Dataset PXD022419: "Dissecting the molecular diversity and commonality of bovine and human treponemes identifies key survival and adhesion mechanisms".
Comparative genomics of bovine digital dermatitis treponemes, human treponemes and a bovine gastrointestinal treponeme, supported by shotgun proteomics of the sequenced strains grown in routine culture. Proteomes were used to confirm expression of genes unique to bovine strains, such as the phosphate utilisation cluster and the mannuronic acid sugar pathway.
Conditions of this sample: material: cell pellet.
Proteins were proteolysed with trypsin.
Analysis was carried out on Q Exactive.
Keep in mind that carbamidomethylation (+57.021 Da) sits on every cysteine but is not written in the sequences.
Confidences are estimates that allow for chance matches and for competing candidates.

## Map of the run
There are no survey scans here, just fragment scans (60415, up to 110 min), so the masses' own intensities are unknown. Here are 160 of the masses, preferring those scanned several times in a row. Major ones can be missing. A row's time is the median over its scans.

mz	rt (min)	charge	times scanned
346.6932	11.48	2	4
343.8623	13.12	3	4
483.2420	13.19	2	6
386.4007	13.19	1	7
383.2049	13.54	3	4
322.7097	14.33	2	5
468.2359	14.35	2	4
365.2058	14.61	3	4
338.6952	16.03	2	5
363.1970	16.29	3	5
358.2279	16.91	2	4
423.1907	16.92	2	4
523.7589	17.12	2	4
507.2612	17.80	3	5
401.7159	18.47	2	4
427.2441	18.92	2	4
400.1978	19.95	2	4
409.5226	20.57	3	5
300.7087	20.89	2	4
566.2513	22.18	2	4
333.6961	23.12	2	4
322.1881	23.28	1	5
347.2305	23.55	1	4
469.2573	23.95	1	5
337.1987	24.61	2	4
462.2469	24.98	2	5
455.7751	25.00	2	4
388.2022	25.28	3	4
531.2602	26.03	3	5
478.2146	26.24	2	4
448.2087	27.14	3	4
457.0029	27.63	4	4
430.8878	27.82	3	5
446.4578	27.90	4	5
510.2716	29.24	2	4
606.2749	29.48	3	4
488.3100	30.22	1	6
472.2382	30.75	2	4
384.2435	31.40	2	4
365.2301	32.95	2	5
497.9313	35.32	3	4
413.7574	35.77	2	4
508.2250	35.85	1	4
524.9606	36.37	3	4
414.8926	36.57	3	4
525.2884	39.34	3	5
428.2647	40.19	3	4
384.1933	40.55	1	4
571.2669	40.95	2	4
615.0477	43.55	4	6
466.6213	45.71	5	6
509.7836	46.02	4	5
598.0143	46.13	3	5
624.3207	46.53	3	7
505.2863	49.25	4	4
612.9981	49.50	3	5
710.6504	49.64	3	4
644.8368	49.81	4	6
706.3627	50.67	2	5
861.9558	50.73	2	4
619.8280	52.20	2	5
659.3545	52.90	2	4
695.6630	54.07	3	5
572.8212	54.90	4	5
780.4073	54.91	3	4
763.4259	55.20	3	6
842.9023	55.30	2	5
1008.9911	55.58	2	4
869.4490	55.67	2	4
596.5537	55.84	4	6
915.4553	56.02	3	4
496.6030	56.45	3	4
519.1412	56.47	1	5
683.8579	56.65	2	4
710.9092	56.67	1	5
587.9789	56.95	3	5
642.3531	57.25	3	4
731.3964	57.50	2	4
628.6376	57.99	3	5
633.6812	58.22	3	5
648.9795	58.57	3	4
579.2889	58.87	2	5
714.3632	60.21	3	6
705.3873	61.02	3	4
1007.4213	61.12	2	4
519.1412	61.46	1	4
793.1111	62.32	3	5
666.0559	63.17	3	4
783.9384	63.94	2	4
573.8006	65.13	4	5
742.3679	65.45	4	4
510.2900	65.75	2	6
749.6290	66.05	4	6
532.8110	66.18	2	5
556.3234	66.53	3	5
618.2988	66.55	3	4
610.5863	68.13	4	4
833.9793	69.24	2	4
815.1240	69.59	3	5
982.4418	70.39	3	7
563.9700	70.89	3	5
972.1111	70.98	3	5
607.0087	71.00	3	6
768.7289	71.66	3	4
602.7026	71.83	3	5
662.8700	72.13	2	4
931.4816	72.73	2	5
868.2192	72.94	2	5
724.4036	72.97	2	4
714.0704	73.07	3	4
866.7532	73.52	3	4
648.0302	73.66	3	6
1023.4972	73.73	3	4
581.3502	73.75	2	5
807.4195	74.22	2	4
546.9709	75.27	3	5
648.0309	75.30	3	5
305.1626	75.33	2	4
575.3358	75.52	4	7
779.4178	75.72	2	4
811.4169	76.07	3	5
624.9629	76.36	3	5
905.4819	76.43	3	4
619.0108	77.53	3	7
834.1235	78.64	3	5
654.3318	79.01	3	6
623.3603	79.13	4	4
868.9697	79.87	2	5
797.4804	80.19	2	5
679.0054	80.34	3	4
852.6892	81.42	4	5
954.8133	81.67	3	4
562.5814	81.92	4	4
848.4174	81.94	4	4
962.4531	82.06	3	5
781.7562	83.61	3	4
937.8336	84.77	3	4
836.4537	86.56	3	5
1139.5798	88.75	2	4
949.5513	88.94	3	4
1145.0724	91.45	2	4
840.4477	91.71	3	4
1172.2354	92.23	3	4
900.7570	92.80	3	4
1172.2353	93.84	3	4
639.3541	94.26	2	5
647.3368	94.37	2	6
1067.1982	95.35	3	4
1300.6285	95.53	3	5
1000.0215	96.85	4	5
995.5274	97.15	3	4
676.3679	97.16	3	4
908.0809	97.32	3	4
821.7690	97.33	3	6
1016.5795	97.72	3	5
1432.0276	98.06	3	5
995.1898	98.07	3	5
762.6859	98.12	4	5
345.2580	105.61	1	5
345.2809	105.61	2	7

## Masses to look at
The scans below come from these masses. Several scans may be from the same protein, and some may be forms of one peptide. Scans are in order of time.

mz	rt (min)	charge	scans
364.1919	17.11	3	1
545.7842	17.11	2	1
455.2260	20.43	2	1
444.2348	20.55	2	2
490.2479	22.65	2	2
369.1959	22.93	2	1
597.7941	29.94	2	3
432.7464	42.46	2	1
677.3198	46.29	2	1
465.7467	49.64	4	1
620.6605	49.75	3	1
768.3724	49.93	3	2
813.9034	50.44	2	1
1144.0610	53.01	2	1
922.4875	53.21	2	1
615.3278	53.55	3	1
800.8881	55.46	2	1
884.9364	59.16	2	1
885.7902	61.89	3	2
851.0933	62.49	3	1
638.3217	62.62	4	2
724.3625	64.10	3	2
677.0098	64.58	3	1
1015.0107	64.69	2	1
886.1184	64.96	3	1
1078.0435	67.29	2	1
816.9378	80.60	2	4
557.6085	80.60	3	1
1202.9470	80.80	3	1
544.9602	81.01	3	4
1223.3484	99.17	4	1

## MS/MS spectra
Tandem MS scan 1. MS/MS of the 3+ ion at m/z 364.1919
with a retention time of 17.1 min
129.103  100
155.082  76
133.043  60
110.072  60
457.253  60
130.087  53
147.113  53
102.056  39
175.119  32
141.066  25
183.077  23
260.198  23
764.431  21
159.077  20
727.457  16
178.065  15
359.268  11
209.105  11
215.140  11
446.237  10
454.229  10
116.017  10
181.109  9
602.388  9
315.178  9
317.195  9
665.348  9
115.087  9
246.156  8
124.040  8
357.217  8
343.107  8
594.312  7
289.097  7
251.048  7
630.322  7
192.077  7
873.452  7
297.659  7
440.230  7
Peak identities: 147.113 is y1 +K, 260.198 is y2 +L, 359.268 is y3 +V, 602.388 is y5 +DK, 129.103 is y1-H2O, 130.087 is y1-NH3, 357.217 is y6-NH3(2+), 873.452 is y7-NH3, 183.077 is b2-H2O, 343.107 is b3-H2O, 102.056 is a1, 133.043 is imm C(cam)
Best hit: EACQDKVLK
Match confidence: high, 99%
Other candidates: none in contention
Protein: Deoxyribose-phosphate aldolase (deoC, A0AAE6IUU8, Treponema phagedenis)

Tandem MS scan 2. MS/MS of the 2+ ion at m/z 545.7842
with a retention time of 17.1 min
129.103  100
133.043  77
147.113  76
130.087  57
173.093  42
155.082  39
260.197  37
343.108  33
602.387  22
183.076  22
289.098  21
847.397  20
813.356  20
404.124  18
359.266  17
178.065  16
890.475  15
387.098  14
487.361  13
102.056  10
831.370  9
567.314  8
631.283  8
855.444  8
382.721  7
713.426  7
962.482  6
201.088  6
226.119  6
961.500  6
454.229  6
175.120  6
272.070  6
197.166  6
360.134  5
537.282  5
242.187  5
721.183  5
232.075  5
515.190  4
The same neutral mass as scan 1, at another charge and at about the same time. Shared peaks include that scan's y1, y2, y3 and y5.
Peak identities: 147.113 is y1 +K, 260.197 is y2 +L, 359.266 is y3 +V, 487.361 is y4 +K, 602.387 is y5 +D, 890.475 is y7 +CQ, 201.088 is b2 +EA, 831.370 is b7, 129.103 is y1-H2O, 130.087 is y1-NH3, 242.187 is y2-H2O, 713.426 is y6-NH3, 183.076 is b2-H2O, 343.108 is b3-H2O, 813.356 is b7-H2O, 102.056 is a1, 173.093 is a2, 232.075 is internal AC, 289.098 is internal CQ, 360.134 is internal ACQ, 404.124 is internal CQD, 133.043 is imm C(cam)
Best hit: EACQDKVLK
Match confidence: high, 99%
Other candidates: none in contention
Protein: Deoxyribose-phosphate aldolase (deoC, A0AAE6IUU8, Treponema phagedenis)

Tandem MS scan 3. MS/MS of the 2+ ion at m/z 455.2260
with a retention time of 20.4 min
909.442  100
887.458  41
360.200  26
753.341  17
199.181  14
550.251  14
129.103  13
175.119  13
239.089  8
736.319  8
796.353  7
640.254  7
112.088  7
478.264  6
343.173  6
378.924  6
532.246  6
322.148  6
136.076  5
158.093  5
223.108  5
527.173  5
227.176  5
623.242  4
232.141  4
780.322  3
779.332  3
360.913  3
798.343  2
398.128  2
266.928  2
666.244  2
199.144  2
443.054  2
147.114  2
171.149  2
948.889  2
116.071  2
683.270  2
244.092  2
Peak identities: 175.119 is y1 +R, 232.141 is y2 +G, 360.200 is y3 +Q, 532.246 is y5 +GD, 683.270 is y6 +E(+21.98), 796.353 is y7 +L, 227.176 is b2 +IL, 550.251 is b5 +E(+21.98)GD, 158.093 is y1-NH3, 343.173 is y3-NH3, 666.244 is y6-NH3, 779.332 is y7-NH3, 199.181 is a2, 909.442 is precursor, 112.088 is imm R-NH3
Best hit: ILEGDQGR with a sodium ion in place of a proton (+21.982 Da) (unlocalised)
Match confidence: fairly high, 90%
Other candidates: none in contention
Protein: Deoxyribose-phosphate aldolase (deoC, A0AAE6IUU8, Treponema phagedenis)

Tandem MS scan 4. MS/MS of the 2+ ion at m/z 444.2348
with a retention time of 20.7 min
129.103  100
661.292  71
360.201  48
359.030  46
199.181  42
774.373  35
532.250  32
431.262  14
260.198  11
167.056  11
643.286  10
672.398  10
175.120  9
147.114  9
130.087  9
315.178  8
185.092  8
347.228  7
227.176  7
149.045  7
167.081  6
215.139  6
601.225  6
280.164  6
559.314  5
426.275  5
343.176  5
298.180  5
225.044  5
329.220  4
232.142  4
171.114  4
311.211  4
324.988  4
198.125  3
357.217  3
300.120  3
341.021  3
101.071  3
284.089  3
Relative to scan 3, the neutral mass is about 21.98 Da lighter. Shared peaks include scan 3's b2, y1, y2, y3 and y5. Moved by the same mass: that scan's y6 to 661.292, y7 to 774.373.
Peak identities: 175.120 is y1 +R, 232.142 is y2 +G, 360.201 is y3 +Q, 532.250 is y5 +GD, 661.292 is y6 +E, 774.373 is y7 +L, 227.176 is b2 +IL, 343.176 is y3-NH3, 643.286 is y6-H2O, 199.181 is a2, 101.071 is imm Q
Best hit: ILEGDQGR
Match confidence: high, 99%
Other candidates: none in contention
Protein: Deoxyribose-phosphate aldolase (deoC, A0AAE6IUU8, Treponema phagedenis)

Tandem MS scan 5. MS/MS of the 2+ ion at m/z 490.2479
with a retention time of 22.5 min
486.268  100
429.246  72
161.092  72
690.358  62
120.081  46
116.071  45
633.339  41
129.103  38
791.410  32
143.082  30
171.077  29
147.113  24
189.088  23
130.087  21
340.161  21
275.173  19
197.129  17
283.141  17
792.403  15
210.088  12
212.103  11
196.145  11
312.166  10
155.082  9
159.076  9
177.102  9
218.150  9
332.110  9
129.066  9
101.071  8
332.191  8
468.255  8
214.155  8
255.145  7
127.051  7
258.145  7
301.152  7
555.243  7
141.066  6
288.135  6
Peak identities: 147.113 is y1 +K, 218.150 is y2 +A, 275.173 is y3 +G, 332.191 is y4 +G, 429.246 is y5 +P, 486.268 is y6 +G, 633.339 is y7 +F, 690.358 is y8 +G, 791.410 is y9 +T, 189.088 is b2 +TS, 129.103 is y1-H2O, 130.087 is y1-NH3, 258.145 is y3-NH3, 171.077 is b2-H2O, 161.092 is a2, 101.071 is internal GA-CO, 129.066 is internal GA, 141.066 is internal TG-H2O, 155.082 is internal GP, 159.076 is internal TG, 212.103 is internal GPG, 283.141 is internal PGGA, 120.081 is imm F
Best hit: TSTGFGPGGAK
Match confidence: high, 99%
Other candidates: none in contention
Protein: Deoxyribose-phosphate aldolase (deoC, A0AAE6IUU8, Treponema phagedenis)

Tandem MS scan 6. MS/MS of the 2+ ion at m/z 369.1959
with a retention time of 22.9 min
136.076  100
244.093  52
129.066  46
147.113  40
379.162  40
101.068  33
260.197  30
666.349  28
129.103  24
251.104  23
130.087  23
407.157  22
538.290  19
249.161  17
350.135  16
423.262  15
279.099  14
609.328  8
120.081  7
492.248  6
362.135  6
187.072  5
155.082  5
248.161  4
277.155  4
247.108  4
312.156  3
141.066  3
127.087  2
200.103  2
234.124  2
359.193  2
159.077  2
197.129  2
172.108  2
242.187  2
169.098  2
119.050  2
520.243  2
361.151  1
Peak identities: 147.113 is y1 +K, 260.197 is y2 +I, 423.262 is y3 +Y, 538.290 is y4 +D, 609.328 is y5 +A, 666.349 is y6 +G, 129.066 is b2 +AG, 200.103 is b3 +A, 129.103 is y1-H2O, 130.087 is y1-NH3, 242.187 is y2-H2O, 172.108 is a3, 159.077 is internal AD-CO, 187.072 is internal AD, 244.093 is internal GAD, 249.161 is internal YI-CO, 251.104 is internal DY-CO, 277.155 is internal YI, 279.099 is internal DY, 350.135 is internal ADY, 407.157 is internal GADY, 136.076 is imm Y
Best hit: AGADYIK
Match confidence: high, 99%
Other candidates: none in contention
Protein: Deoxyribose-phosphate aldolase (deoC, A0AAE6IUU8, Treponema phagedenis)

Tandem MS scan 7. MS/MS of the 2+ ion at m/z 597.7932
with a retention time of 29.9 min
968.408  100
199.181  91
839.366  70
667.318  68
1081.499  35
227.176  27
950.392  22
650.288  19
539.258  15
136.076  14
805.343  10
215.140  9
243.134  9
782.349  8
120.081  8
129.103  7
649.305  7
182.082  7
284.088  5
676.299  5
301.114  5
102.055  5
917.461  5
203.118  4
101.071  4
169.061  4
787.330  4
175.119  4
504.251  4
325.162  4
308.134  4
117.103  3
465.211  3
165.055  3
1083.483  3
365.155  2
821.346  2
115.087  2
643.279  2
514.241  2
Relative to scan 4, the neutral mass is about 307.12 Da heavier. Recurring here: that scan's b2. Shifted by that mass: scan 4's y2 to 539.258 (y5 here), y3 to 667.318 (y6 here), y5 to 839.366 (y8 here), y6 to 968.408 (y9 here), y7 to 1081.499 (y10 here).
Peak identities: 182.082 is y1 +Y, 539.258 is y5, 667.318 is y6 +Q, 782.349 is y7 +D, 839.366 is y8 +G, 968.408 is y9 +E, 1081.499 is y10 +L, 227.176 is b2 +IL, 465.211 is y4-NH3, 649.305 is y6-H2O, 650.288 is y6-NH3, 325.162 is y6-H2O(2+), 950.392 is y9-H2O, 199.181 is a2, 215.140 is internal LE-CO, 243.134 is internal LE, 301.114 is internal GDQ, 101.071 is imm Q, 102.055 is imm E, 136.076 is imm Y
Best hit: ILEGDQGRGSY
Match confidence: high, 99%
Other candidates: none in contention
Protein: Deoxyribose-phosphate aldolase (deoC, A0AAE6IUU8, Treponema phagedenis)

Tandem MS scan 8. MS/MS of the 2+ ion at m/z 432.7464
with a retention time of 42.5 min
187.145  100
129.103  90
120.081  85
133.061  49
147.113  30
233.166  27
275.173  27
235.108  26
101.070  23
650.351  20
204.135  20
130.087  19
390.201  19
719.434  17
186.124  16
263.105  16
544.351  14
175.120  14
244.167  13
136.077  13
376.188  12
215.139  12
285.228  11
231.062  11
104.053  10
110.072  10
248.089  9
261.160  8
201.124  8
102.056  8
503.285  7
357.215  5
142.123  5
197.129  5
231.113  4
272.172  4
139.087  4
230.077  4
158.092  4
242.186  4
Peak identities: 147.113 is y1 +K, 204.135 is y2 +G, 275.173 is y3 +A, 390.201 is y4 +D, 503.285 is y5 +I, 650.351 is y6 +F, 215.139 is b2 +TL, 129.103 is y1-H2O, 130.087 is y1-NH3, 186.124 is y2-H2O, 197.129 is b2-H2O, 187.145 is a2, 233.166 is internal LF-CO, 261.160 is internal LF, 376.188 is internal FID, 120.081 is imm F
Best hit: TLFIDAGK
Match confidence: high, 99%
Other candidates: none in contention
Protein: site-specific DNA-methyltransferase (adenine-specific) (FUT82_15335, A0AAE6M844, Treponema phagedenis)

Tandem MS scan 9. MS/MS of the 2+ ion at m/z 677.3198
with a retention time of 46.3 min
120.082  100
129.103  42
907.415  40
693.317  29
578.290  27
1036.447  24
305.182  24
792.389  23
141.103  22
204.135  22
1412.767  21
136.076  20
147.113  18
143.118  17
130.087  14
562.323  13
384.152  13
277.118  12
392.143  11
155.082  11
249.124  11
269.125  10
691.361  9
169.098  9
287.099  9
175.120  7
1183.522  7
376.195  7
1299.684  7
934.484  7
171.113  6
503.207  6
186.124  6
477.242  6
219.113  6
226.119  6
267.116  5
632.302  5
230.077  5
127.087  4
Peak identities: 175.120 is y1 +R, 376.195 is y3 +SN, 477.242 is y4 +T, 578.290 is y5 +T, 693.317 is y6 +D, 792.389 is y7 +V, 907.415 is y8 +D, 1036.447 is y9 +E, 1183.522 is y10 +F, 171.113 is b2 +GL, 143.118 is a2, 249.124 is internal FE-CO, 277.118 is internal FE, 392.143 is internal FED, 120.082 is imm F
Best hit: GLFEDVDTTSNR
Match confidence: high, 99%
Other candidates: none in contention
Protein: site-specific DNA-methyltransferase (adenine-specific) (FUT82_15335, A0AAE6M844, Treponema phagedenis)

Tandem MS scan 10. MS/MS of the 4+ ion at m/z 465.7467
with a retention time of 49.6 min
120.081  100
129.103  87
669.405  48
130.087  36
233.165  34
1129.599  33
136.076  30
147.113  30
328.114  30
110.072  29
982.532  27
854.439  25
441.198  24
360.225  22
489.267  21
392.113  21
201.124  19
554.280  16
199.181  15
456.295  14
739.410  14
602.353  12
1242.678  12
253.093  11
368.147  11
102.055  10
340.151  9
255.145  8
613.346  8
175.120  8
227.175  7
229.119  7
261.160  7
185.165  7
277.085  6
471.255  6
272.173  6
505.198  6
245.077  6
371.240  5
Peak identities: 147.113 is y1 +K, 360.225 is y4 +GGV, 489.267 is y5 +E, 602.353 is y6 +L, 739.410 is y7 +H, 854.439 is y8 +D, 982.532 is y9 +K, 1129.599 is y10 +F, 1242.678 is y11 +L, 277.085 is b2 +M(+15.99)E, 392.113 is b3 +D, 505.198 is b4 +I, 129.103 is y1-H2O, 130.087 is y1-NH3, 471.255 is y5-H2O, 328.114 is b3-CH4SO, 441.198 is b4-CH4SO, 554.280 is b5-CH4SO, 199.181 is internal IL-CO, 201.124 is internal DI-CO, 227.175 is internal IL, 229.119 is internal DI, 233.165 is internal LF-CO, 245.077 is internal ED, 253.093 is internal DH, 261.160 is internal LF, 102.055 is imm E, 110.072 is imm H, 120.081 is imm F
Best hit: M(+15.99)EDILLFKDHLEGGVK
Match confidence: high, 99%
Other candidates: none in contention
Protein: Deoxyribose-phosphate aldolase (deoC, A0AAE6IUU8, Treponema phagedenis)

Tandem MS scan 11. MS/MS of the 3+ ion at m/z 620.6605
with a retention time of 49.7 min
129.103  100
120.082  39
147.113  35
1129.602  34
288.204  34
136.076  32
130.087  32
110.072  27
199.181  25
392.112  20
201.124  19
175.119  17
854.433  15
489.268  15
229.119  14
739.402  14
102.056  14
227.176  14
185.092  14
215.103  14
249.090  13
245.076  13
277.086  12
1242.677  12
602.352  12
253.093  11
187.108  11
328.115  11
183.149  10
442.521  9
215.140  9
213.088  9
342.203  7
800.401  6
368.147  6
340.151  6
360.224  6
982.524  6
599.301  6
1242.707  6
The same neutral mass as scan 10, in a different charge state and at about the same time. Recurring here: scan 10's y4, y5, y6, y7, y8, y9, y10 and y11.
Peak identities: 147.113 is y1 +K, 360.224 is y4 +GGV, 489.268 is y5 +E, 602.352 is y6 +L, 739.402 is y7 +H, 854.433 is y8 +D, 982.524 is y9 +K, 1129.602 is y10 +F, 1242.677 is y11 +L, 277.086 is b2 +M(+15.99)E, 392.112 is b3 +D, 129.103 is y1-H2O, 130.087 is y1-NH3, 213.088 is b2-CH4SO, 328.115 is b3-CH4SO, 249.090 is a2, 199.181 is internal IL-CO, 201.124 is internal DI-CO, 227.176 is internal IL, 229.119 is internal DI, 245.076 is internal ED, 253.093 is internal DH, 342.203 is internal DIL, 102.056 is imm E, 110.072 is imm H, 120.082 is imm F
Best hit: M(+15.99)EDILLFKDHLEGGVK
Match confidence: high, 99%
Other candidates: none in contention
Protein: Deoxyribose-phosphate aldolase (deoC, A0AAE6IUU8, Treponema phagedenis)

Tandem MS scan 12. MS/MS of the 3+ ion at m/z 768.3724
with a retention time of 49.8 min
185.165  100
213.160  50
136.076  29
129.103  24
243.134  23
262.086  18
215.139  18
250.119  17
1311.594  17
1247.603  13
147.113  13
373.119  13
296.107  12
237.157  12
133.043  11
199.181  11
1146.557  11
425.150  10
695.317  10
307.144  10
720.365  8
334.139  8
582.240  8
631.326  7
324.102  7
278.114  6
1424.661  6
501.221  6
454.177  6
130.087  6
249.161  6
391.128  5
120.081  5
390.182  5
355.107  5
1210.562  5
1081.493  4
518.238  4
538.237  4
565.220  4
Peak identities: 147.113 is y1 +K, 307.144 is y2 +C, 454.177 is y3 +M(+15.99), 582.240 is y4 +Q, 695.317 is y5 +I, 1081.493 is y8 +EEK, 1210.562 is y9 +E, 1311.594 is y10 +T, 1424.661 is y11 +L, 213.160 is b2 +VI, 129.103 is y1-H2O, 130.087 is y1-NH3, 390.182 is y3-CH4SO, 518.238 is y4-CH4SO, 565.220 is y4-NH3, 631.326 is y5-CH4SO, 1247.603 is y10-CH4SO, 185.165 is a2, 215.139 is internal LT, 243.134 is internal IE, 262.086 is internal TC, 296.107 is internal CY-CO, 324.102 is internal CY, 373.119 is internal ETC-H2O, 391.128 is internal ETC, 425.150 is internal TCY, 538.237 is internal TCYL, 133.043 is imm C(cam), 136.076 is imm Y
Best hit: VIIETCYLTEEEKIQM(+15.99)CK
Match confidence: high, 99%
Other candidates: none in contention
Protein: Deoxyribose-phosphate aldolase (deoC, A0AAE6IUU8, Treponema phagedenis)

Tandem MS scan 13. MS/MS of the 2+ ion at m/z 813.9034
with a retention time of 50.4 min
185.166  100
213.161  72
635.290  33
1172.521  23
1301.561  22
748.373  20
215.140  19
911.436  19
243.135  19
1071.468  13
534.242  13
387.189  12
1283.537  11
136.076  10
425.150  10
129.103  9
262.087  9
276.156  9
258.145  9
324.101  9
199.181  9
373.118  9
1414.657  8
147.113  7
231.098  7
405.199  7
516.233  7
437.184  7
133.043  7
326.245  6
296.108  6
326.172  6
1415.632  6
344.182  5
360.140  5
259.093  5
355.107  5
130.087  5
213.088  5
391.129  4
Against scan 12, the neutral mass is about 676.30 Da lighter. Shared peaks include that scan's b2 and y1. Shifted by that mass: scan 12's y8 to 405.199 (y3 here), y10 to 635.290 (y5 here), y11 to 748.373 (y6 here).
Peak identities: 147.113 is y1 +K, 276.156 is y2 +E, 405.199 is y3 +E, 534.242 is y4 +E, 635.290 is y5 +T, 748.373 is y6 +L, 911.436 is y7 +Y, 1071.468 is y8 +C, 1172.521 is y9 +T, 1301.561 is y10 +E, 1414.657 is y11 +I, 213.161 is b2 +VI, 326.245 is b3 +I, 129.103 is y1-H2O, 130.087 is y1-NH3, 258.145 is y2-H2O, 387.189 is y3-H2O, 516.233 is y4-H2O, 185.166 is a2, 213.088 is internal ET-H2O, 215.140 is internal LT, 231.098 is internal ET, 243.135 is internal IE, 259.093 is internal EE, 262.087 is internal TC, 296.108 is internal CY-CO, 324.101 is internal CY, 326.172 is internal IET-H2O, 344.182 is internal IET, 360.140 is internal TEE, 373.118 is internal ETC-H2O, 391.129 is internal ETC, 425.150 is internal TCY, 437.184 is internal CYL, 133.043 is imm C(cam), 136.076 is imm Y
Best hit: VIIETCYLTEEEK
Match confidence: high, 99%
Other candidates: none in contention
Protein: Deoxyribose-phosphate aldolase (deoC, A0AAE6IUU8, Treponema phagedenis)

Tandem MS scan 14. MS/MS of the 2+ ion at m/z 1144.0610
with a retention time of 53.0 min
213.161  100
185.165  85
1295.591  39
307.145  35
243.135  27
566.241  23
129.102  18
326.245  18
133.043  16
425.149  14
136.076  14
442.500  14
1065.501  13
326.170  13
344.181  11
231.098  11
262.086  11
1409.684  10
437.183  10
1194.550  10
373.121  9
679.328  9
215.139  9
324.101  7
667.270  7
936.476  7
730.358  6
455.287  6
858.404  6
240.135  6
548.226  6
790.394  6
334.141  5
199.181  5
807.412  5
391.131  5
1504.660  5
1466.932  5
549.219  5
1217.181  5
Relative to scan 12, this peptide measures about 15.99 Da lighter. Recurring here: scan 12's b2 and y2. Moved by the same mass: that scan's y4 to 566.241, y5 to 679.328, y8 to 1065.501, y9 to 1194.550, y10 to 1295.591.
Peak identities: 307.145 is y2 +CK, 566.241 is y4 +QM, 679.328 is y5 +I, 936.476 is y7 +EK, 1065.501 is y8 +E, 1194.550 is y9 +E, 1295.591 is y10 +T, 213.161 is b2 +VI, 326.245 is b3 +I, 455.287 is b4 +E, 129.102 is y1-H2O, 549.219 is y4-NH3, 790.394 is y6-NH3, 185.165 is a2, 215.139 is internal LT, 231.098 is internal ET, 243.135 is internal IE, 262.086 is internal TC, 324.101 is internal CY, 326.170 is internal IET-H2O, 344.181 is internal IET, 373.121 is internal ETC-H2O, 391.131 is internal ETC, 425.149 is internal TCY, 437.183 is internal CYL, 133.043 is imm C(cam), 136.076 is imm Y
Best hit: VIIETCYLTEEEKIQMCK
Match confidence: high, 99%
Other candidates: none in contention
Protein: Deoxyribose-phosphate aldolase (deoC, A0AAE6IUU8, Treponema phagedenis)

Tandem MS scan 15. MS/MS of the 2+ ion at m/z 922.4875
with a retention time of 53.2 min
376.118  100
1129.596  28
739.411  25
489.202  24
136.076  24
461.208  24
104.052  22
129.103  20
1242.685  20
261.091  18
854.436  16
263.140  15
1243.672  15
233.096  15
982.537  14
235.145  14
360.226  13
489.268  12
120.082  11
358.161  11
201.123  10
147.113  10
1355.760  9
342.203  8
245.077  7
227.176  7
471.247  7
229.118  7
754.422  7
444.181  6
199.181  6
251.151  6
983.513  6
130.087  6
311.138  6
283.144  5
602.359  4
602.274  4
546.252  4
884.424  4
Compared with scan 10, this peptide measures about 16.00 Da lighter. Shared peaks include scan 10's y4, y5, y6, y7, y8, y9, y10 and y11. Moved by the same mass: that scan's b2 to 261.091, b3 to 376.118, b4 to 489.202.
Peak identities: 147.113 is y1 +K, 360.226 is y4 +GGV, 489.268 is y5 +E, 602.359 is y6 +L, 739.411 is y7 +H, 854.436 is y8 +D, 982.537 is y9 +K, 1129.596 is y10 +F, 1242.685 is y11 +L, 1355.760 is y12 +L, 261.091 is b2 +ME, 376.118 is b3 +D, 489.202 is b4 +I, 129.103 is y1-H2O, 130.087 is y1-NH3, 233.096 is a2, 461.208 is a4, 199.181 is internal IL-CO, 201.123 is internal DI-CO, 227.176 is internal IL, 229.118 is internal DI, 245.077 is internal ED, 251.151 is internal HL, 342.203 is internal DIL, 358.161 is internal EDI, 471.247 is internal EDIL, 104.052 is imm M, 120.082 is imm F
Best hit: MEDILLFKDHLEGGVK
Match confidence: high, 99%
Other candidates: none in contention
Protein: Deoxyribose-phosphate aldolase (deoC, A0AAE6IUU8, Treponema phagedenis)

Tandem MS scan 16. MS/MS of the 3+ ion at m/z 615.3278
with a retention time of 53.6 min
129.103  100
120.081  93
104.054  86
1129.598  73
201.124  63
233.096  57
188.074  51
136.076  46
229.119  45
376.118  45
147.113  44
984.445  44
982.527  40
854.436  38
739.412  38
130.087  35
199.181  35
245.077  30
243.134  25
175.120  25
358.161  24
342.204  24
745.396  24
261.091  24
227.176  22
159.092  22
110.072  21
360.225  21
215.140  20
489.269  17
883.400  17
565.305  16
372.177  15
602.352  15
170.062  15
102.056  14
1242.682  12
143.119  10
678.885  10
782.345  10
The same neutral mass as scan 15, in a different charge state and at about the same time. Recurring here: that scan's y4, y5, y6, y7, y8, y9, y10 and y11.
Peak identities: 147.113 is y1 +K, 360.225 is y4 +GGV, 489.269 is y5 +E, 602.352 is y6 +L, 739.412 is y7 +H, 854.436 is y8 +D, 982.527 is y9 +K, 1129.598 is y10 +F, 565.305 is y10(2+), 1242.682 is y11 +L, 261.091 is b2 +ME, 376.118 is b3 +D, 129.103 is y1-H2O, 130.087 is y1-NH3, 233.096 is a2, 199.181 is internal IL-CO, 201.124 is internal DI-CO, 215.140 is internal LE-CO, 227.176 is internal IL, 229.119 is internal DI, 243.134 is internal LE, 245.077 is internal ED, 342.204 is internal DIL, 358.161 is internal EDI, 102.056 is imm E, 104.054 is imm M, 110.072 is imm H, 120.081 is imm F
Best hit: MEDILLFKDHLEGGVK
Match confidence: high, 99%
Other candidates: none in contention
Protein: Deoxyribose-phosphate aldolase (deoC, A0AAE6IUU8, Treponema phagedenis)
Apparently also in the isolation window: KGLNGQFLTTEEYWR (3+), giving 175.120 is y1, 745.396 is b7, 782.345 is y5, 883.400 is y6, 984.445 is y7

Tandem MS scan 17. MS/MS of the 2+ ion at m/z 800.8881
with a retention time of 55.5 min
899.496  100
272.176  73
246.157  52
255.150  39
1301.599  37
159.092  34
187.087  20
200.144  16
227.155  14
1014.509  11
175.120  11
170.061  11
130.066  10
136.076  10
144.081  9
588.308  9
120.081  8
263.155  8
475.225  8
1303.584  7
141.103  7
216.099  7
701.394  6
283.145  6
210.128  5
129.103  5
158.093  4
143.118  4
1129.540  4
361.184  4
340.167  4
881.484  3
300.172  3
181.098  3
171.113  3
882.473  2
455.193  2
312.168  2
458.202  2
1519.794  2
Peak identities: 175.120 is y1 +R, 246.157 is y2 +A, 361.184 is y3 +D, 475.225 is y4 +N, 588.308 is y5 +I, 701.394 is y6 +L, 899.496 is y8 +PT, 1014.509 is y9 +D, 1129.540 is y10 +D, 1301.599 is y12 +GD, 300.172 is b2 +WI, 158.093 is y1-NH3, 458.202 is y4-NH3, 881.484 is y8-H2O, 882.473 is y8-NH3, 272.176 is a2, 143.118 is internal IG-CO, 171.113 is internal IG, 159.092 is imm W
Best hit: WIGDDDPTLINDAR
Match confidence: high, 99%
Other candidates: none in contention
Protein: site-specific DNA-methyltransferase (adenine-specific) (FUT82_15335, A0AAE6M844, Treponema phagedenis)

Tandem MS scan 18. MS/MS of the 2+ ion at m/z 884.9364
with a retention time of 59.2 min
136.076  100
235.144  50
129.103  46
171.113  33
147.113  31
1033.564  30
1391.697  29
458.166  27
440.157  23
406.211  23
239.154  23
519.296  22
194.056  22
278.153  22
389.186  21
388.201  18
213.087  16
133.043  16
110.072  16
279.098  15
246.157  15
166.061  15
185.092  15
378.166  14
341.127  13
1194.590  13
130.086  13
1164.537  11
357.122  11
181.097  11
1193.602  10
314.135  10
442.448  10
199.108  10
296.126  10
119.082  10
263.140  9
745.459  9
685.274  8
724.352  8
Peak identities: 147.113 is y1 +K, 278.153 is y2 +M, 406.211 is y3 +Q, 519.296 is y4 +L, 745.459 is y6 +LL, 1033.564 is y10, 1193.602 is y11 +C, 1391.697 is y13 +PT, 263.140 is b2 +VY, 378.166 is b3 +D, 129.103 is y1-H2O, 130.086 is y1-NH3, 388.201 is y3-H2O, 389.186 is y3-NH3, 235.144 is a2, 171.113 is internal PT-CO, 181.097 is internal PT-H2O, 185.092 is internal DP-CO, 199.108 is internal PT, 213.087 is internal DP, 279.098 is internal YD, 296.126 is internal DPT-H2O, 314.135 is internal DPT, 133.043 is imm C(cam), 136.076 is imm Y
Best hit: VYDPTCGSGSLLLQMK
Match confidence: high, 99%
Other candidates: none in contention
Protein: site-specific DNA-methyltransferase (adenine-specific) (FUT82_15335, A0AAE6M844, Treponema phagedenis)

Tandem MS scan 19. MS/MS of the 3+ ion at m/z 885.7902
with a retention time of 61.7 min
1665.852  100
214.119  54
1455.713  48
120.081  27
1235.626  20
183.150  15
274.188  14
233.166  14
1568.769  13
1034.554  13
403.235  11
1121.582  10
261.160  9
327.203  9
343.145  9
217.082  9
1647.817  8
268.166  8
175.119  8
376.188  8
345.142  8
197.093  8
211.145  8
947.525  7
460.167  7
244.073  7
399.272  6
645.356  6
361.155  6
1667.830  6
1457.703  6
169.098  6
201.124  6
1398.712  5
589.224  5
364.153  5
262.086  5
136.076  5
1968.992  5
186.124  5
Peak identities: 175.119 is y1 +R, 274.188 is y2 +V, 403.235 is y3 +E, 645.356 is y5 +LE, 947.525 is y8 +SSK, 1034.554 is y9 +S, 1121.582 is y10 +S, 1235.626 is y11 +N, 1455.713 is y13 +GY, 1665.852 is y15 +PL, 1968.992 is y18 +VGF, 214.119 is b2 +VN, 327.203 is b3 +I, 197.093 is b2-NH3, 186.124 is a2, 183.150 is internal PL-CO, 201.124 is internal TV, 211.145 is internal PL, 262.086 is internal CT, 268.166 is internal PLG, 343.145 is internal CTV-H2O, 361.155 is internal CTV, 120.081 is imm F, 136.076 is imm Y
Best hit: VNICTVVGFPLGYNSSSSKLEEVR
Match confidence: high, 99%
Other candidates: none in contention
Protein: Deoxyribose-phosphate aldolase (deoC, A0AAE6IUU8, Treponema phagedenis)

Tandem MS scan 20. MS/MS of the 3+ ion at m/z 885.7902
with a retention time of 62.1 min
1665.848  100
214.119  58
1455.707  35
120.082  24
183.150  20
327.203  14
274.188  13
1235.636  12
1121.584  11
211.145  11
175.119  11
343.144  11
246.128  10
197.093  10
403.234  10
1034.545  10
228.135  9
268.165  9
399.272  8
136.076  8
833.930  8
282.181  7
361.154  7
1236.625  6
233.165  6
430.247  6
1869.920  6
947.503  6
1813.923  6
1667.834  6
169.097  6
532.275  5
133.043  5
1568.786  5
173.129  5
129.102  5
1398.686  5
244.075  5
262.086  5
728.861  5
Same precursor as scan 19 and at about the same time. Shared peaks include that scan's y2, y3, y8, y9, y10, y11, y13 and y15.
Peak identities: 175.119 is y1 +R, 274.188 is y2 +V, 403.234 is y3 +E, 532.275 is y4 +E, 947.503 is y8, 1034.545 is y9 +S, 1121.584 is y10 +S, 1235.636 is y11 +N, 1398.686 is y12 +Y, 1455.707 is y13 +G, 1568.786 is y14 +L, 1665.848 is y15 +P, 1869.920 is y17 +GF, 214.119 is b2 +VN, 327.203 is b3 +I, 197.093 is b2-NH3, 183.150 is internal PL-CO, 211.145 is internal PL, 228.135 is internal NI, 244.075 is internal CT-H2O, 262.086 is internal CT, 268.165 is internal PLG, 343.144 is internal CTV-H2O, 361.154 is internal CTV, 120.082 is imm F, 133.043 is imm C(cam), 136.076 is imm Y
Best hit: VNICTVVGFPLGYNSSSSKLEEVR
Match confidence: high, 99%
Other candidates: none in contention
Protein: Deoxyribose-phosphate aldolase (deoC, A0AAE6IUU8, Treponema phagedenis)

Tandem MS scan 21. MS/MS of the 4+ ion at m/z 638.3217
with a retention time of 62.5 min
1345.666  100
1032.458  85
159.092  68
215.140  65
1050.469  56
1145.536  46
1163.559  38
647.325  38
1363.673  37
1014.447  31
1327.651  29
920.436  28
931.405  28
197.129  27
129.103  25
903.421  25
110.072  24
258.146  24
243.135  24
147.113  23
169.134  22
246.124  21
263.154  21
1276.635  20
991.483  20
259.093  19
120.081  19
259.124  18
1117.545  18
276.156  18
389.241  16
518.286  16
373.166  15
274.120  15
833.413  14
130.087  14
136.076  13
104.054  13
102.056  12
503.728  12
Peak identities: 147.113 is y1 +K, 276.156 is y2 +E, 389.241 is y3 +I, 518.286 is y4 +E, 647.325 is y5 +E, 833.413 is y6 +W, 920.436 is y7 +S, 991.483 is y8 +A, 243.135 is b2 +EI, 1050.469 is b9, 1163.559 is b10 +L, 1276.635 is b11 +L, 1363.673 is b12 +S, 129.103 is y1-H2O, 130.087 is y1-NH3, 258.146 is y2-H2O, 903.421 is y7-NH3, 931.405 is b8-H2O, 1032.458 is b9-H2O, 1145.536 is b10-H2O, 1345.666 is b12-H2O, 102.056 is a1, 215.140 is a2, 169.134 is internal PV-CO, 197.129 is internal PV, 246.124 is internal SW-CO, 259.093 is internal EE, 274.120 is internal SW, 104.054 is imm M, 110.072 is imm H, 159.092 is imm W
Best hit: EIMSHVDHTLLSPVASWEEIEK
Match confidence: high, 99%
Other candidates: none in contention
Protein: Deoxyribose-phosphate aldolase (deoC, A0AAE6IUU8, Treponema phagedenis)

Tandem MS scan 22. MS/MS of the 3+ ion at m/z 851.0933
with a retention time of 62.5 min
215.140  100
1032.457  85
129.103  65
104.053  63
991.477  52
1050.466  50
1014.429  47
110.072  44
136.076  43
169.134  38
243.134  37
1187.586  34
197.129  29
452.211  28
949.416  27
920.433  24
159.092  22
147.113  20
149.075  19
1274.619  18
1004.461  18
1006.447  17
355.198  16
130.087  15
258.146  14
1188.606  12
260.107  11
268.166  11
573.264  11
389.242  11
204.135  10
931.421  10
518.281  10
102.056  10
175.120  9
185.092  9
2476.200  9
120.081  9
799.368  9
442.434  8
Peak identities: 147.113 is y1 +K, 389.242 is y3 +IE, 518.281 is y4 +E, 920.433 is y7 +SWE, 991.477 is y8 +A, 1187.586 is y10 +PV, 1274.619 is y11 +S, 243.134 is b2 +EI, 949.416 is b8, 1050.466 is b9 +T, 129.103 is y1-H2O, 130.087 is y1-NH3, 258.146 is y2-H2O, 452.211 is y7-NH3(2+), 931.421 is b8-H2O, 1032.457 is b9-H2O, 573.264 is b10-H2O(2+), 102.056 is a1, 215.140 is a2, 169.134 is internal PV-CO, 185.092 is internal SP, 197.129 is internal PV, 268.166 is internal PVA, 355.198 is internal SPVA, 104.053 is imm M, 110.072 is imm H, 159.092 is imm W
Best hit: EIMSHVDHTLLSPVASWEEIEK picked at isotope +1
Match confidence: fairly high, 90%
Other candidates: none in contention
Protein: Deoxyribose-phosphate aldolase (deoC, A0AAE6IUU8, Treponema phagedenis)

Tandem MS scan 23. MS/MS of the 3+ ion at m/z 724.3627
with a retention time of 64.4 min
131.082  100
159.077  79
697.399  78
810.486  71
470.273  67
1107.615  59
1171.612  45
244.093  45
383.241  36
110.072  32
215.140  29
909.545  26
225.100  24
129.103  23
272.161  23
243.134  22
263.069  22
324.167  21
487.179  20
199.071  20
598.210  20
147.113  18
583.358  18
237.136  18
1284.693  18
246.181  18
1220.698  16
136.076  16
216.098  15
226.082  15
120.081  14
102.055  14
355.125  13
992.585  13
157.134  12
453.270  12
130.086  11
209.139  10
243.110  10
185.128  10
Peak identities: 147.113 is y1 +K, 246.181 is y2 +V, 383.241 is y3 +H, 470.273 is y4 +S, 583.358 is y5 +I, 697.399 is y6 +N, 810.486 is y7 +I, 909.545 is y8 +V, 1171.612 is y10 +DM(+15.99), 1284.693 is y11 +I, 159.077 is b2 +SA, 272.161 is b3 +L, 129.103 is y1-H2O, 130.086 is y1-NH3, 992.585 is y9-CH4SO, 1107.615 is y10-CH4SO, 1220.698 is y11-CH4SO, 131.082 is a2, 157.134 is internal AL-CO, 185.128 is internal AL, 209.139 is internal HV-CO, 215.140 is internal LE-CO, 216.098 is internal NE-CO, 225.100 is internal SH, 226.082 is internal NE-H2O, 237.136 is internal HV, 243.110 is internal GAN, 243.134 is internal LE, 244.093 is internal NE, 263.069 is internal DM(+15.99), 324.167 is internal SHV, 102.055 is imm E, 110.072 is imm H
Best hit: SALEDGANEIDM(+15.99)VINISHVK
Match confidence: high, 99%
Other candidates: none in contention
Protein: Deoxyribose-phosphate aldolase (deoC, A0AAE6IUU8, Treponema phagedenis)

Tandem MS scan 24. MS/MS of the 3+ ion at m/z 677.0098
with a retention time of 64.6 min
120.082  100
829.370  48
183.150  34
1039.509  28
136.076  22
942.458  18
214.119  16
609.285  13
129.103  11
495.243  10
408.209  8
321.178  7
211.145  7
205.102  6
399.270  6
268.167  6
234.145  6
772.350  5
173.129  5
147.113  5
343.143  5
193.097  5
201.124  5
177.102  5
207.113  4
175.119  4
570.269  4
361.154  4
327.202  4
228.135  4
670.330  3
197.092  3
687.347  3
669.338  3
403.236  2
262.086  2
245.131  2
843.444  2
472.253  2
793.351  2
Against scan 19, the neutral mass is about 626.34 Da lighter. The peaks in common include scan 19's b2 and b3. Shifted by that mass: that scan's y8 to 321.178 (y3 here), y9 to 408.209 (y4 here), y10 to 495.243 (y5 here), y11 to 609.285 (y6 here), y13 to 829.370 (y8 here).
Peak identities: 147.113 is y1 +K, 234.145 is y2 +S, 321.178 is y3 +S, 408.209 is y4 +S, 495.243 is y5 +S, 609.285 is y6 +N, 772.350 is y7 +Y, 829.370 is y8 +G, 942.458 is y9 +L, 1039.509 is y10 +P, 214.119 is b2 +VN, 327.202 is b3 +I, 687.347 is b6 +CTV, 843.444 is b8 +VG, 129.103 is y1-H2O, 197.092 is b2-NH3, 570.269 is b5-H2O, 669.338 is b6-H2O, 670.330 is b6-NH3, 173.129 is internal TV-CO, 183.150 is internal PL-CO, 201.124 is internal TV, 211.145 is internal PL, 228.135 is internal NI, 245.131 is internal FP, 262.086 is internal CT, 268.167 is internal PLG, 343.143 is internal CTV-H2O, 361.154 is internal CTV, 403.236 is internal VVGF, 120.082 is imm F, 136.076 is imm Y
Best hit: VNICTVVGFPLGYNSSSSK
Match confidence: high, 99%
Other candidates: none in contention
Protein: Deoxyribose-phosphate aldolase (deoC, A0AAE6IUU8, Treponema phagedenis)

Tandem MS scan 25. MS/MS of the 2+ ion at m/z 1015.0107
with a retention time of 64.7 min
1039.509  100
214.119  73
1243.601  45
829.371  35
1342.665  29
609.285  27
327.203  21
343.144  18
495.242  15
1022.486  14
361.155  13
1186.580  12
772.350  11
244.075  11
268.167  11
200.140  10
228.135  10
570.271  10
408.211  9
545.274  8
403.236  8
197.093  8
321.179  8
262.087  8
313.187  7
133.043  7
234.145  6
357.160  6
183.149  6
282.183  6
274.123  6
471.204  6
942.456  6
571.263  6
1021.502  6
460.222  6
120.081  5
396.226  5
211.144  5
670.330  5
The same neutral mass as scan 24, at another charge and at about the same time. Recurring here: scan 24's y3, y4, y5, y6, y7, y8, y9 and y10.
Peak identities: 234.145 is y2 +SK, 321.179 is y3 +S, 408.211 is y4 +S, 495.242 is y5 +S, 609.285 is y6 +N, 772.350 is y7 +Y, 829.371 is y8 +G, 942.456 is y9 +L, 1039.509 is y10 +P, 1186.580 is y11 +F, 1243.601 is y12 +G, 1342.665 is y13 +V, 214.119 is b2 +VN, 327.203 is b3 +I, 1021.502 is y10-H2O, 1022.486 is y10-NH3, 197.093 is b2-NH3, 570.271 is b5-H2O, 670.330 is b6-NH3, 183.149 is internal PL-CO, 200.140 is internal NI-CO, 211.144 is internal PL, 228.135 is internal NI, 244.075 is internal CT-H2O, 262.087 is internal CT, 268.167 is internal PLG, 274.123 is internal IC, 343.144 is internal CTV-H2O, 361.155 is internal CTV, 403.236 is internal VVGF, 460.222 is internal CTVV, 545.274 is internal PLGYN, 120.081 is imm F, 133.043 is imm C(cam)
Best hit: VNICTVVGFPLGYNSSSSK
Match confidence: high, 99%
Other candidates: none in contention
Protein: Deoxyribose-phosphate aldolase (deoC, A0AAE6IUU8, Treponema phagedenis)

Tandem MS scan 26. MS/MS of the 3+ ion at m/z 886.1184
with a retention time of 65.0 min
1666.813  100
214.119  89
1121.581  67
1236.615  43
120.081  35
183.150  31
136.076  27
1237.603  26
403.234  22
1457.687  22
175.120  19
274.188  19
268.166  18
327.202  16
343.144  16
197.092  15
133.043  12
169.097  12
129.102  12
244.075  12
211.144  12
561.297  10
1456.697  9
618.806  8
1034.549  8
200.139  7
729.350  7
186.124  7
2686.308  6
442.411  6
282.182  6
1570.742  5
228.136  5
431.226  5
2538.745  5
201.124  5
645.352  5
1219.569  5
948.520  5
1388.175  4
Against scan 19, this peptide measures about 0.98 Da heavier. Recurring here: scan 19's b2, b3, y1, y2, y3, y5, y9 and y10. Shifted by that mass: that scan's y11 to 1236.615, y13 to 1456.697, y15 to 1666.813.
Peak identities: 175.120 is y1 +R, 274.188 is y2 +V, 403.234 is y3 +E, 645.352 is y5 +LE, 1034.549 is y9, 1121.581 is y10 +S, 561.297 is y10(2+), 1236.615 is y11 +N(+0.98), 618.806 is y11(2+), 1456.697 is y13 +GY, 1666.813 is y15 +PL, 214.119 is b2 +VN, 327.202 is b3 +I, 1219.569 is y11-NH3, 197.092 is b2-NH3, 186.124 is a2, 183.150 is internal PL-CO, 200.139 is internal NI-CO, 201.124 is internal TV, 211.144 is internal PL, 228.136 is internal NI, 268.166 is internal PLG, 431.226 is internal PLGY, 120.081 is imm F, 133.043 is imm C(cam), 136.076 is imm Y
Best hit: VNICTVVGFPLGYN(+0.98)SSSSKLEEVR
Match confidence: fairly high, 90%
Other candidates: none in contention
Protein: Deoxyribose-phosphate aldolase (deoC, A0AAE6IUU8, Treponema phagedenis)

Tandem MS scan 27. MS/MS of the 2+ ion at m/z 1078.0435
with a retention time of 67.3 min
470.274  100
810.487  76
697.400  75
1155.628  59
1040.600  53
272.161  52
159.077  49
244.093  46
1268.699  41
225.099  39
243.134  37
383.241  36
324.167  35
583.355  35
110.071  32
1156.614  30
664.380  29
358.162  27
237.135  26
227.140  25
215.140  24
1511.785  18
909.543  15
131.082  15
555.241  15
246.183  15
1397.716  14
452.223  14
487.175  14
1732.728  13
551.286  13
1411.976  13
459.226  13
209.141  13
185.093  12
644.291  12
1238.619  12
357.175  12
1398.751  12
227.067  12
Relative to scan 23, this peptide measures about 15.99 Da lighter. Recurring here: scan 23's b3, y2, y3, y4, y5, y6, y7 and y8. Moved by the same mass: scan 23's y10 to 1155.628, y11 to 1268.699.
Peak identities: 246.183 is y2 +VK, 383.241 is y3 +H, 470.274 is y4 +S, 583.355 is y5 +I, 697.400 is y6 +N, 810.487 is y7 +I, 909.543 is y8 +V, 1040.600 is y9 +M, 1155.628 is y10 +D, 1268.699 is y11 +I, 1511.785 is y13 +NE, 159.077 is b2 +SA, 272.161 is b3 +L, 644.291 is b7, 555.241 is b6-H2O, 131.082 is a2, 209.141 is internal HV-CO, 215.140 is internal LE-CO, 225.099 is internal SH, 237.135 is internal HV, 243.134 is internal LE, 244.093 is internal NE, 324.167 is internal SHV, 357.175 is internal NEI, 358.162 is internal LED, 459.226 is internal IDMV, 110.071 is imm H
Best hit: SALEDGANEIDMVINISHVK
Match confidence: high, 99%
Other candidates: none in contention
Protein: Deoxyribose-phosphate aldolase (deoC, A0AAE6IUU8, Treponema phagedenis)

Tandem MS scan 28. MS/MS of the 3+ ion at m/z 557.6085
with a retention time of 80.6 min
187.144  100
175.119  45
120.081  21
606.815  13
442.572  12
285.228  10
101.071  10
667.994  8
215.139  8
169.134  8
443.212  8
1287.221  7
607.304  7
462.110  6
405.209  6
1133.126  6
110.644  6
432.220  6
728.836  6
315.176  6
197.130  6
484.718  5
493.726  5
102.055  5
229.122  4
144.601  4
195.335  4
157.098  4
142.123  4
Peak identities: none
Best hit: no confident match

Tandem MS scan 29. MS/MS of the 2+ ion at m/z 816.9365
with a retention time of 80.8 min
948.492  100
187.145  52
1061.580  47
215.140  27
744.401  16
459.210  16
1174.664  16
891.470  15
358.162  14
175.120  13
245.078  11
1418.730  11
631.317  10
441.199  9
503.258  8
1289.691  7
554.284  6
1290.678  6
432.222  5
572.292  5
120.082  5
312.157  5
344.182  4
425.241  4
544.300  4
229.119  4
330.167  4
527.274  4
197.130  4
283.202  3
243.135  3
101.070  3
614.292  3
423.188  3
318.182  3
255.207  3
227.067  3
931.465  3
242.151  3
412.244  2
Peak identities: 175.120 is y1 +R, 432.222 is y4 +GAE, 503.258 is y5 +A, 631.317 is y6 +Q, 744.401 is y7 +I, 891.470 is y8 +F, 948.492 is y9 +G, 1061.580 is y10 +I, 1174.664 is y11 +L, 1289.691 is y12 +D, 1418.730 is y13 +E, 215.140 is b2 +TL, 344.182 is b3 +E, 459.210 is b4 +D, 572.292 is b5 +L, 614.292 is y6-NH3, 931.465 is y9-NH3, 197.130 is b2-H2O, 441.199 is b4-H2O, 554.284 is b5-H2O, 187.145 is a2, 544.300 is a5, 227.067 is internal ED-H2O, 229.119 is internal DL, 242.151 is internal IQ, 243.135 is internal LE, 245.078 is internal ED, 318.182 is internal IGF, 358.162 is internal LED, 101.070 is imm Q, 120.082 is imm F
Best hit: TLEDLIGFIQAGAER
Match confidence: high, 99%
Other candidates: none in contention
Protein: Deoxyribose-phosphate aldolase (deoC, A0AAE6IUU8, Treponema phagedenis)

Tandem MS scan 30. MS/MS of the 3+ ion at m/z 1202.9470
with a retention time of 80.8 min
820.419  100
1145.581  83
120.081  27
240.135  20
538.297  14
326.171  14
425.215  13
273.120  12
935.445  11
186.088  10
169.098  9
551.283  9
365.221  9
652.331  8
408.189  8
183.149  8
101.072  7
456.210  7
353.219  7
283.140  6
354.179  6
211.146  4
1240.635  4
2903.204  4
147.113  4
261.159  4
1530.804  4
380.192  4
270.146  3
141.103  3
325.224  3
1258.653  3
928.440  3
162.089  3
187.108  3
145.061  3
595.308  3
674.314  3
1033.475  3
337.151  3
Peak identities: none
Best hit: unknown
Several fragments fit a peptide of similar m/z: NAPAAIGPYSQGISANGFIFVSGQLPIDPATGEFAK (3+), giving 147.113 is y1, 186.088 is b2, 283.140 is b3, 354.179 is b4, 365.221 is y3, 425.215 is b5, 538.297 is b6, 551.283 is y5, 652.331 is y6, 820.419 is y8, 935.445 is y9, 1145.581 is y11, 1240.635 is b13

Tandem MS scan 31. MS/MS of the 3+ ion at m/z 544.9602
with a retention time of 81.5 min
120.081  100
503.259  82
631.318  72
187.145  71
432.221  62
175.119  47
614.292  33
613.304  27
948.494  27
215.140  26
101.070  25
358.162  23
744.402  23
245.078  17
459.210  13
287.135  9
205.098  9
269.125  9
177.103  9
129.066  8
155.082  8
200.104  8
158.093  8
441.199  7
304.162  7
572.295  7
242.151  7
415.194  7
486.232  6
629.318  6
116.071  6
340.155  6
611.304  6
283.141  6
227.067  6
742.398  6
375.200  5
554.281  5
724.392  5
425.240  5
Same neutral mass as scan 29, at another charge. The peaks in common include that scan's b4, b5, y1, y4, y5, y6, y7 and y9.
Peak identities: 175.119 is y1 +R, 304.162 is y2 +E, 375.200 is y3 +A, 432.221 is y4 +G, 503.259 is y5 +A, 631.318 is y6 +Q, 744.402 is y7 +I, 948.494 is y9 +GF, 215.140 is b2 +TL, 459.210 is b4 +ED, 572.295 is b5 +L, 742.398 is b7 +IG, 158.093 is y1-NH3, 287.135 is y2-NH3, 415.194 is y4-NH3, 486.232 is y5-NH3, 613.304 is y6-H2O, 614.292 is y6-NH3, 441.199 is b4-H2O, 554.281 is b5-H2O, 724.392 is b7-H2O, 187.145 is a2, 129.066 is internal AG, 177.103 is internal GF-CO, 200.104 is internal QA, 205.098 is internal GF, 227.067 is internal ED-H2O, 242.151 is internal IQ, 245.078 is internal ED, 358.162 is internal LED, 101.070 is imm Q, 120.081 is imm F
Best hit: TLEDLIGFIQAGAER
Match confidence: high, 99%
Other candidates: none in contention
Protein: Deoxyribose-phosphate aldolase (deoC, A0AAE6IUU8, Treponema phagedenis)

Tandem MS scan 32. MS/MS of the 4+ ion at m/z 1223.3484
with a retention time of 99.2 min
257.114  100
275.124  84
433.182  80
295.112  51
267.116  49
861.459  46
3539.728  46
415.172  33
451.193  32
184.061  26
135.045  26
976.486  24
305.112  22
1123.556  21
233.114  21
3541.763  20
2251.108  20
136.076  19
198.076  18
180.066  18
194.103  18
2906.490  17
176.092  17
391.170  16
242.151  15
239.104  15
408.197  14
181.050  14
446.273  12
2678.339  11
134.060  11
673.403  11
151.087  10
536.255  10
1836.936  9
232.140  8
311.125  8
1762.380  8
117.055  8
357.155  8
Peak identities: none
Best hit: no peptide assigned

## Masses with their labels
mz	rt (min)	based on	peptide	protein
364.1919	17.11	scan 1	EACQDKVLK	deoC
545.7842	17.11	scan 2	EACQDKVLK	deoC
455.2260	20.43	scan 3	ILEGDQGR and a sodium ion in place of a proton (+21.982 Da), position not fixed by the fragments	deoC
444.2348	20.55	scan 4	ILEGDQGR	deoC
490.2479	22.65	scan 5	TSTGFGPGGAK	deoC
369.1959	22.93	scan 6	AGADYIK	deoC
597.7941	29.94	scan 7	ILEGDQGRGSY	deoC
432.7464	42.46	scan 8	TLFIDAGK	site-specific DNA-methyltransferase (adenine-specific) (A0AAE6M844)
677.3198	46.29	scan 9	GLFEDVDTTSNR	site-specific DNA-methyltransferase (adenine-specific) (A0AAE6M844)
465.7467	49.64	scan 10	M(+15.99)EDILLFKDHLEGGVK	deoC
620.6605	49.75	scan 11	M(+15.99)EDILLFKDHLEGGVK	deoC
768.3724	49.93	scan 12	VIIETCYLTEEEKIQM(+15.99)CK	deoC
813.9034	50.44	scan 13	VIIETCYLTEEEK	deoC
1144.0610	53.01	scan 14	VIIETCYLTEEEKIQMCK	deoC
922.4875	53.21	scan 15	MEDILLFKDHLEGGVK	deoC
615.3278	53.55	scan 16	MEDILLFKDHLEGGVK	deoC
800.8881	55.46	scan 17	WIGDDDPTLINDAR	site-specific DNA-methyltransferase (adenine-specific) (A0AAE6M844)
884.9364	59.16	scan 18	VYDPTCGSGSLLLQMK	site-specific DNA-methyltransferase (adenine-specific) (A0AAE6M844)
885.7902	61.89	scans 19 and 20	VNICTVVGFPLGYNSSSSKLEEVR	deoC
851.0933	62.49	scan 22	EIMSHVDHTLLSPVASWEEIEK picked at isotope +1	deoC
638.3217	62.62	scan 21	EIMSHVDHTLLSPVASWEEIEK	deoC
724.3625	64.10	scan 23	SALEDGANEIDM(+15.99)VINISHVK	deoC
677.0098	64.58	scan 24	VNICTVVGFPLGYNSSSSK	deoC
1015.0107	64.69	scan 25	VNICTVVGFPLGYNSSSSK	deoC
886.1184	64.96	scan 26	VNICTVVGFPLGYN(+0.98)SSSSKLEEVR	deoC
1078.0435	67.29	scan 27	SALEDGANEIDMVINISHVK	deoC
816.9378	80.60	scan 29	TLEDLIGFIQAGAER	deoC
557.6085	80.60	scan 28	unlabelled	-
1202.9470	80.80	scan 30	unlabelled	-
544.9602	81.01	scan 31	TLEDLIGFIQAGAER	deoC
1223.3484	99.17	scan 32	unlabelled	-

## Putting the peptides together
- Scans 1, 2, 3, 4, 5, 6, 7, 10, 11, 12, 13, 14, 15, 16, 19, 20, 21, 22, 23, 24, 25, 26, 27, 29 and 31: 13 peptides of Deoxyribose-phosphate aldolase (deoC, A0AAE6IUU8, Treponema phagedenis). These scans cover residues 5-26, 57-100, 116-142, 147-180, 189-203 and 212-222 of its 222 residues.
- Scans 8, 9, 17 and 18: 4 peptides of site-specific DNA-methyltransferase (adenine-specific) (FUT82_15335, A0AAE6M844, Treponema phagedenis). These scans cover residues 141-152, 233-248, 319-332 and 423-430 of its 526 residues.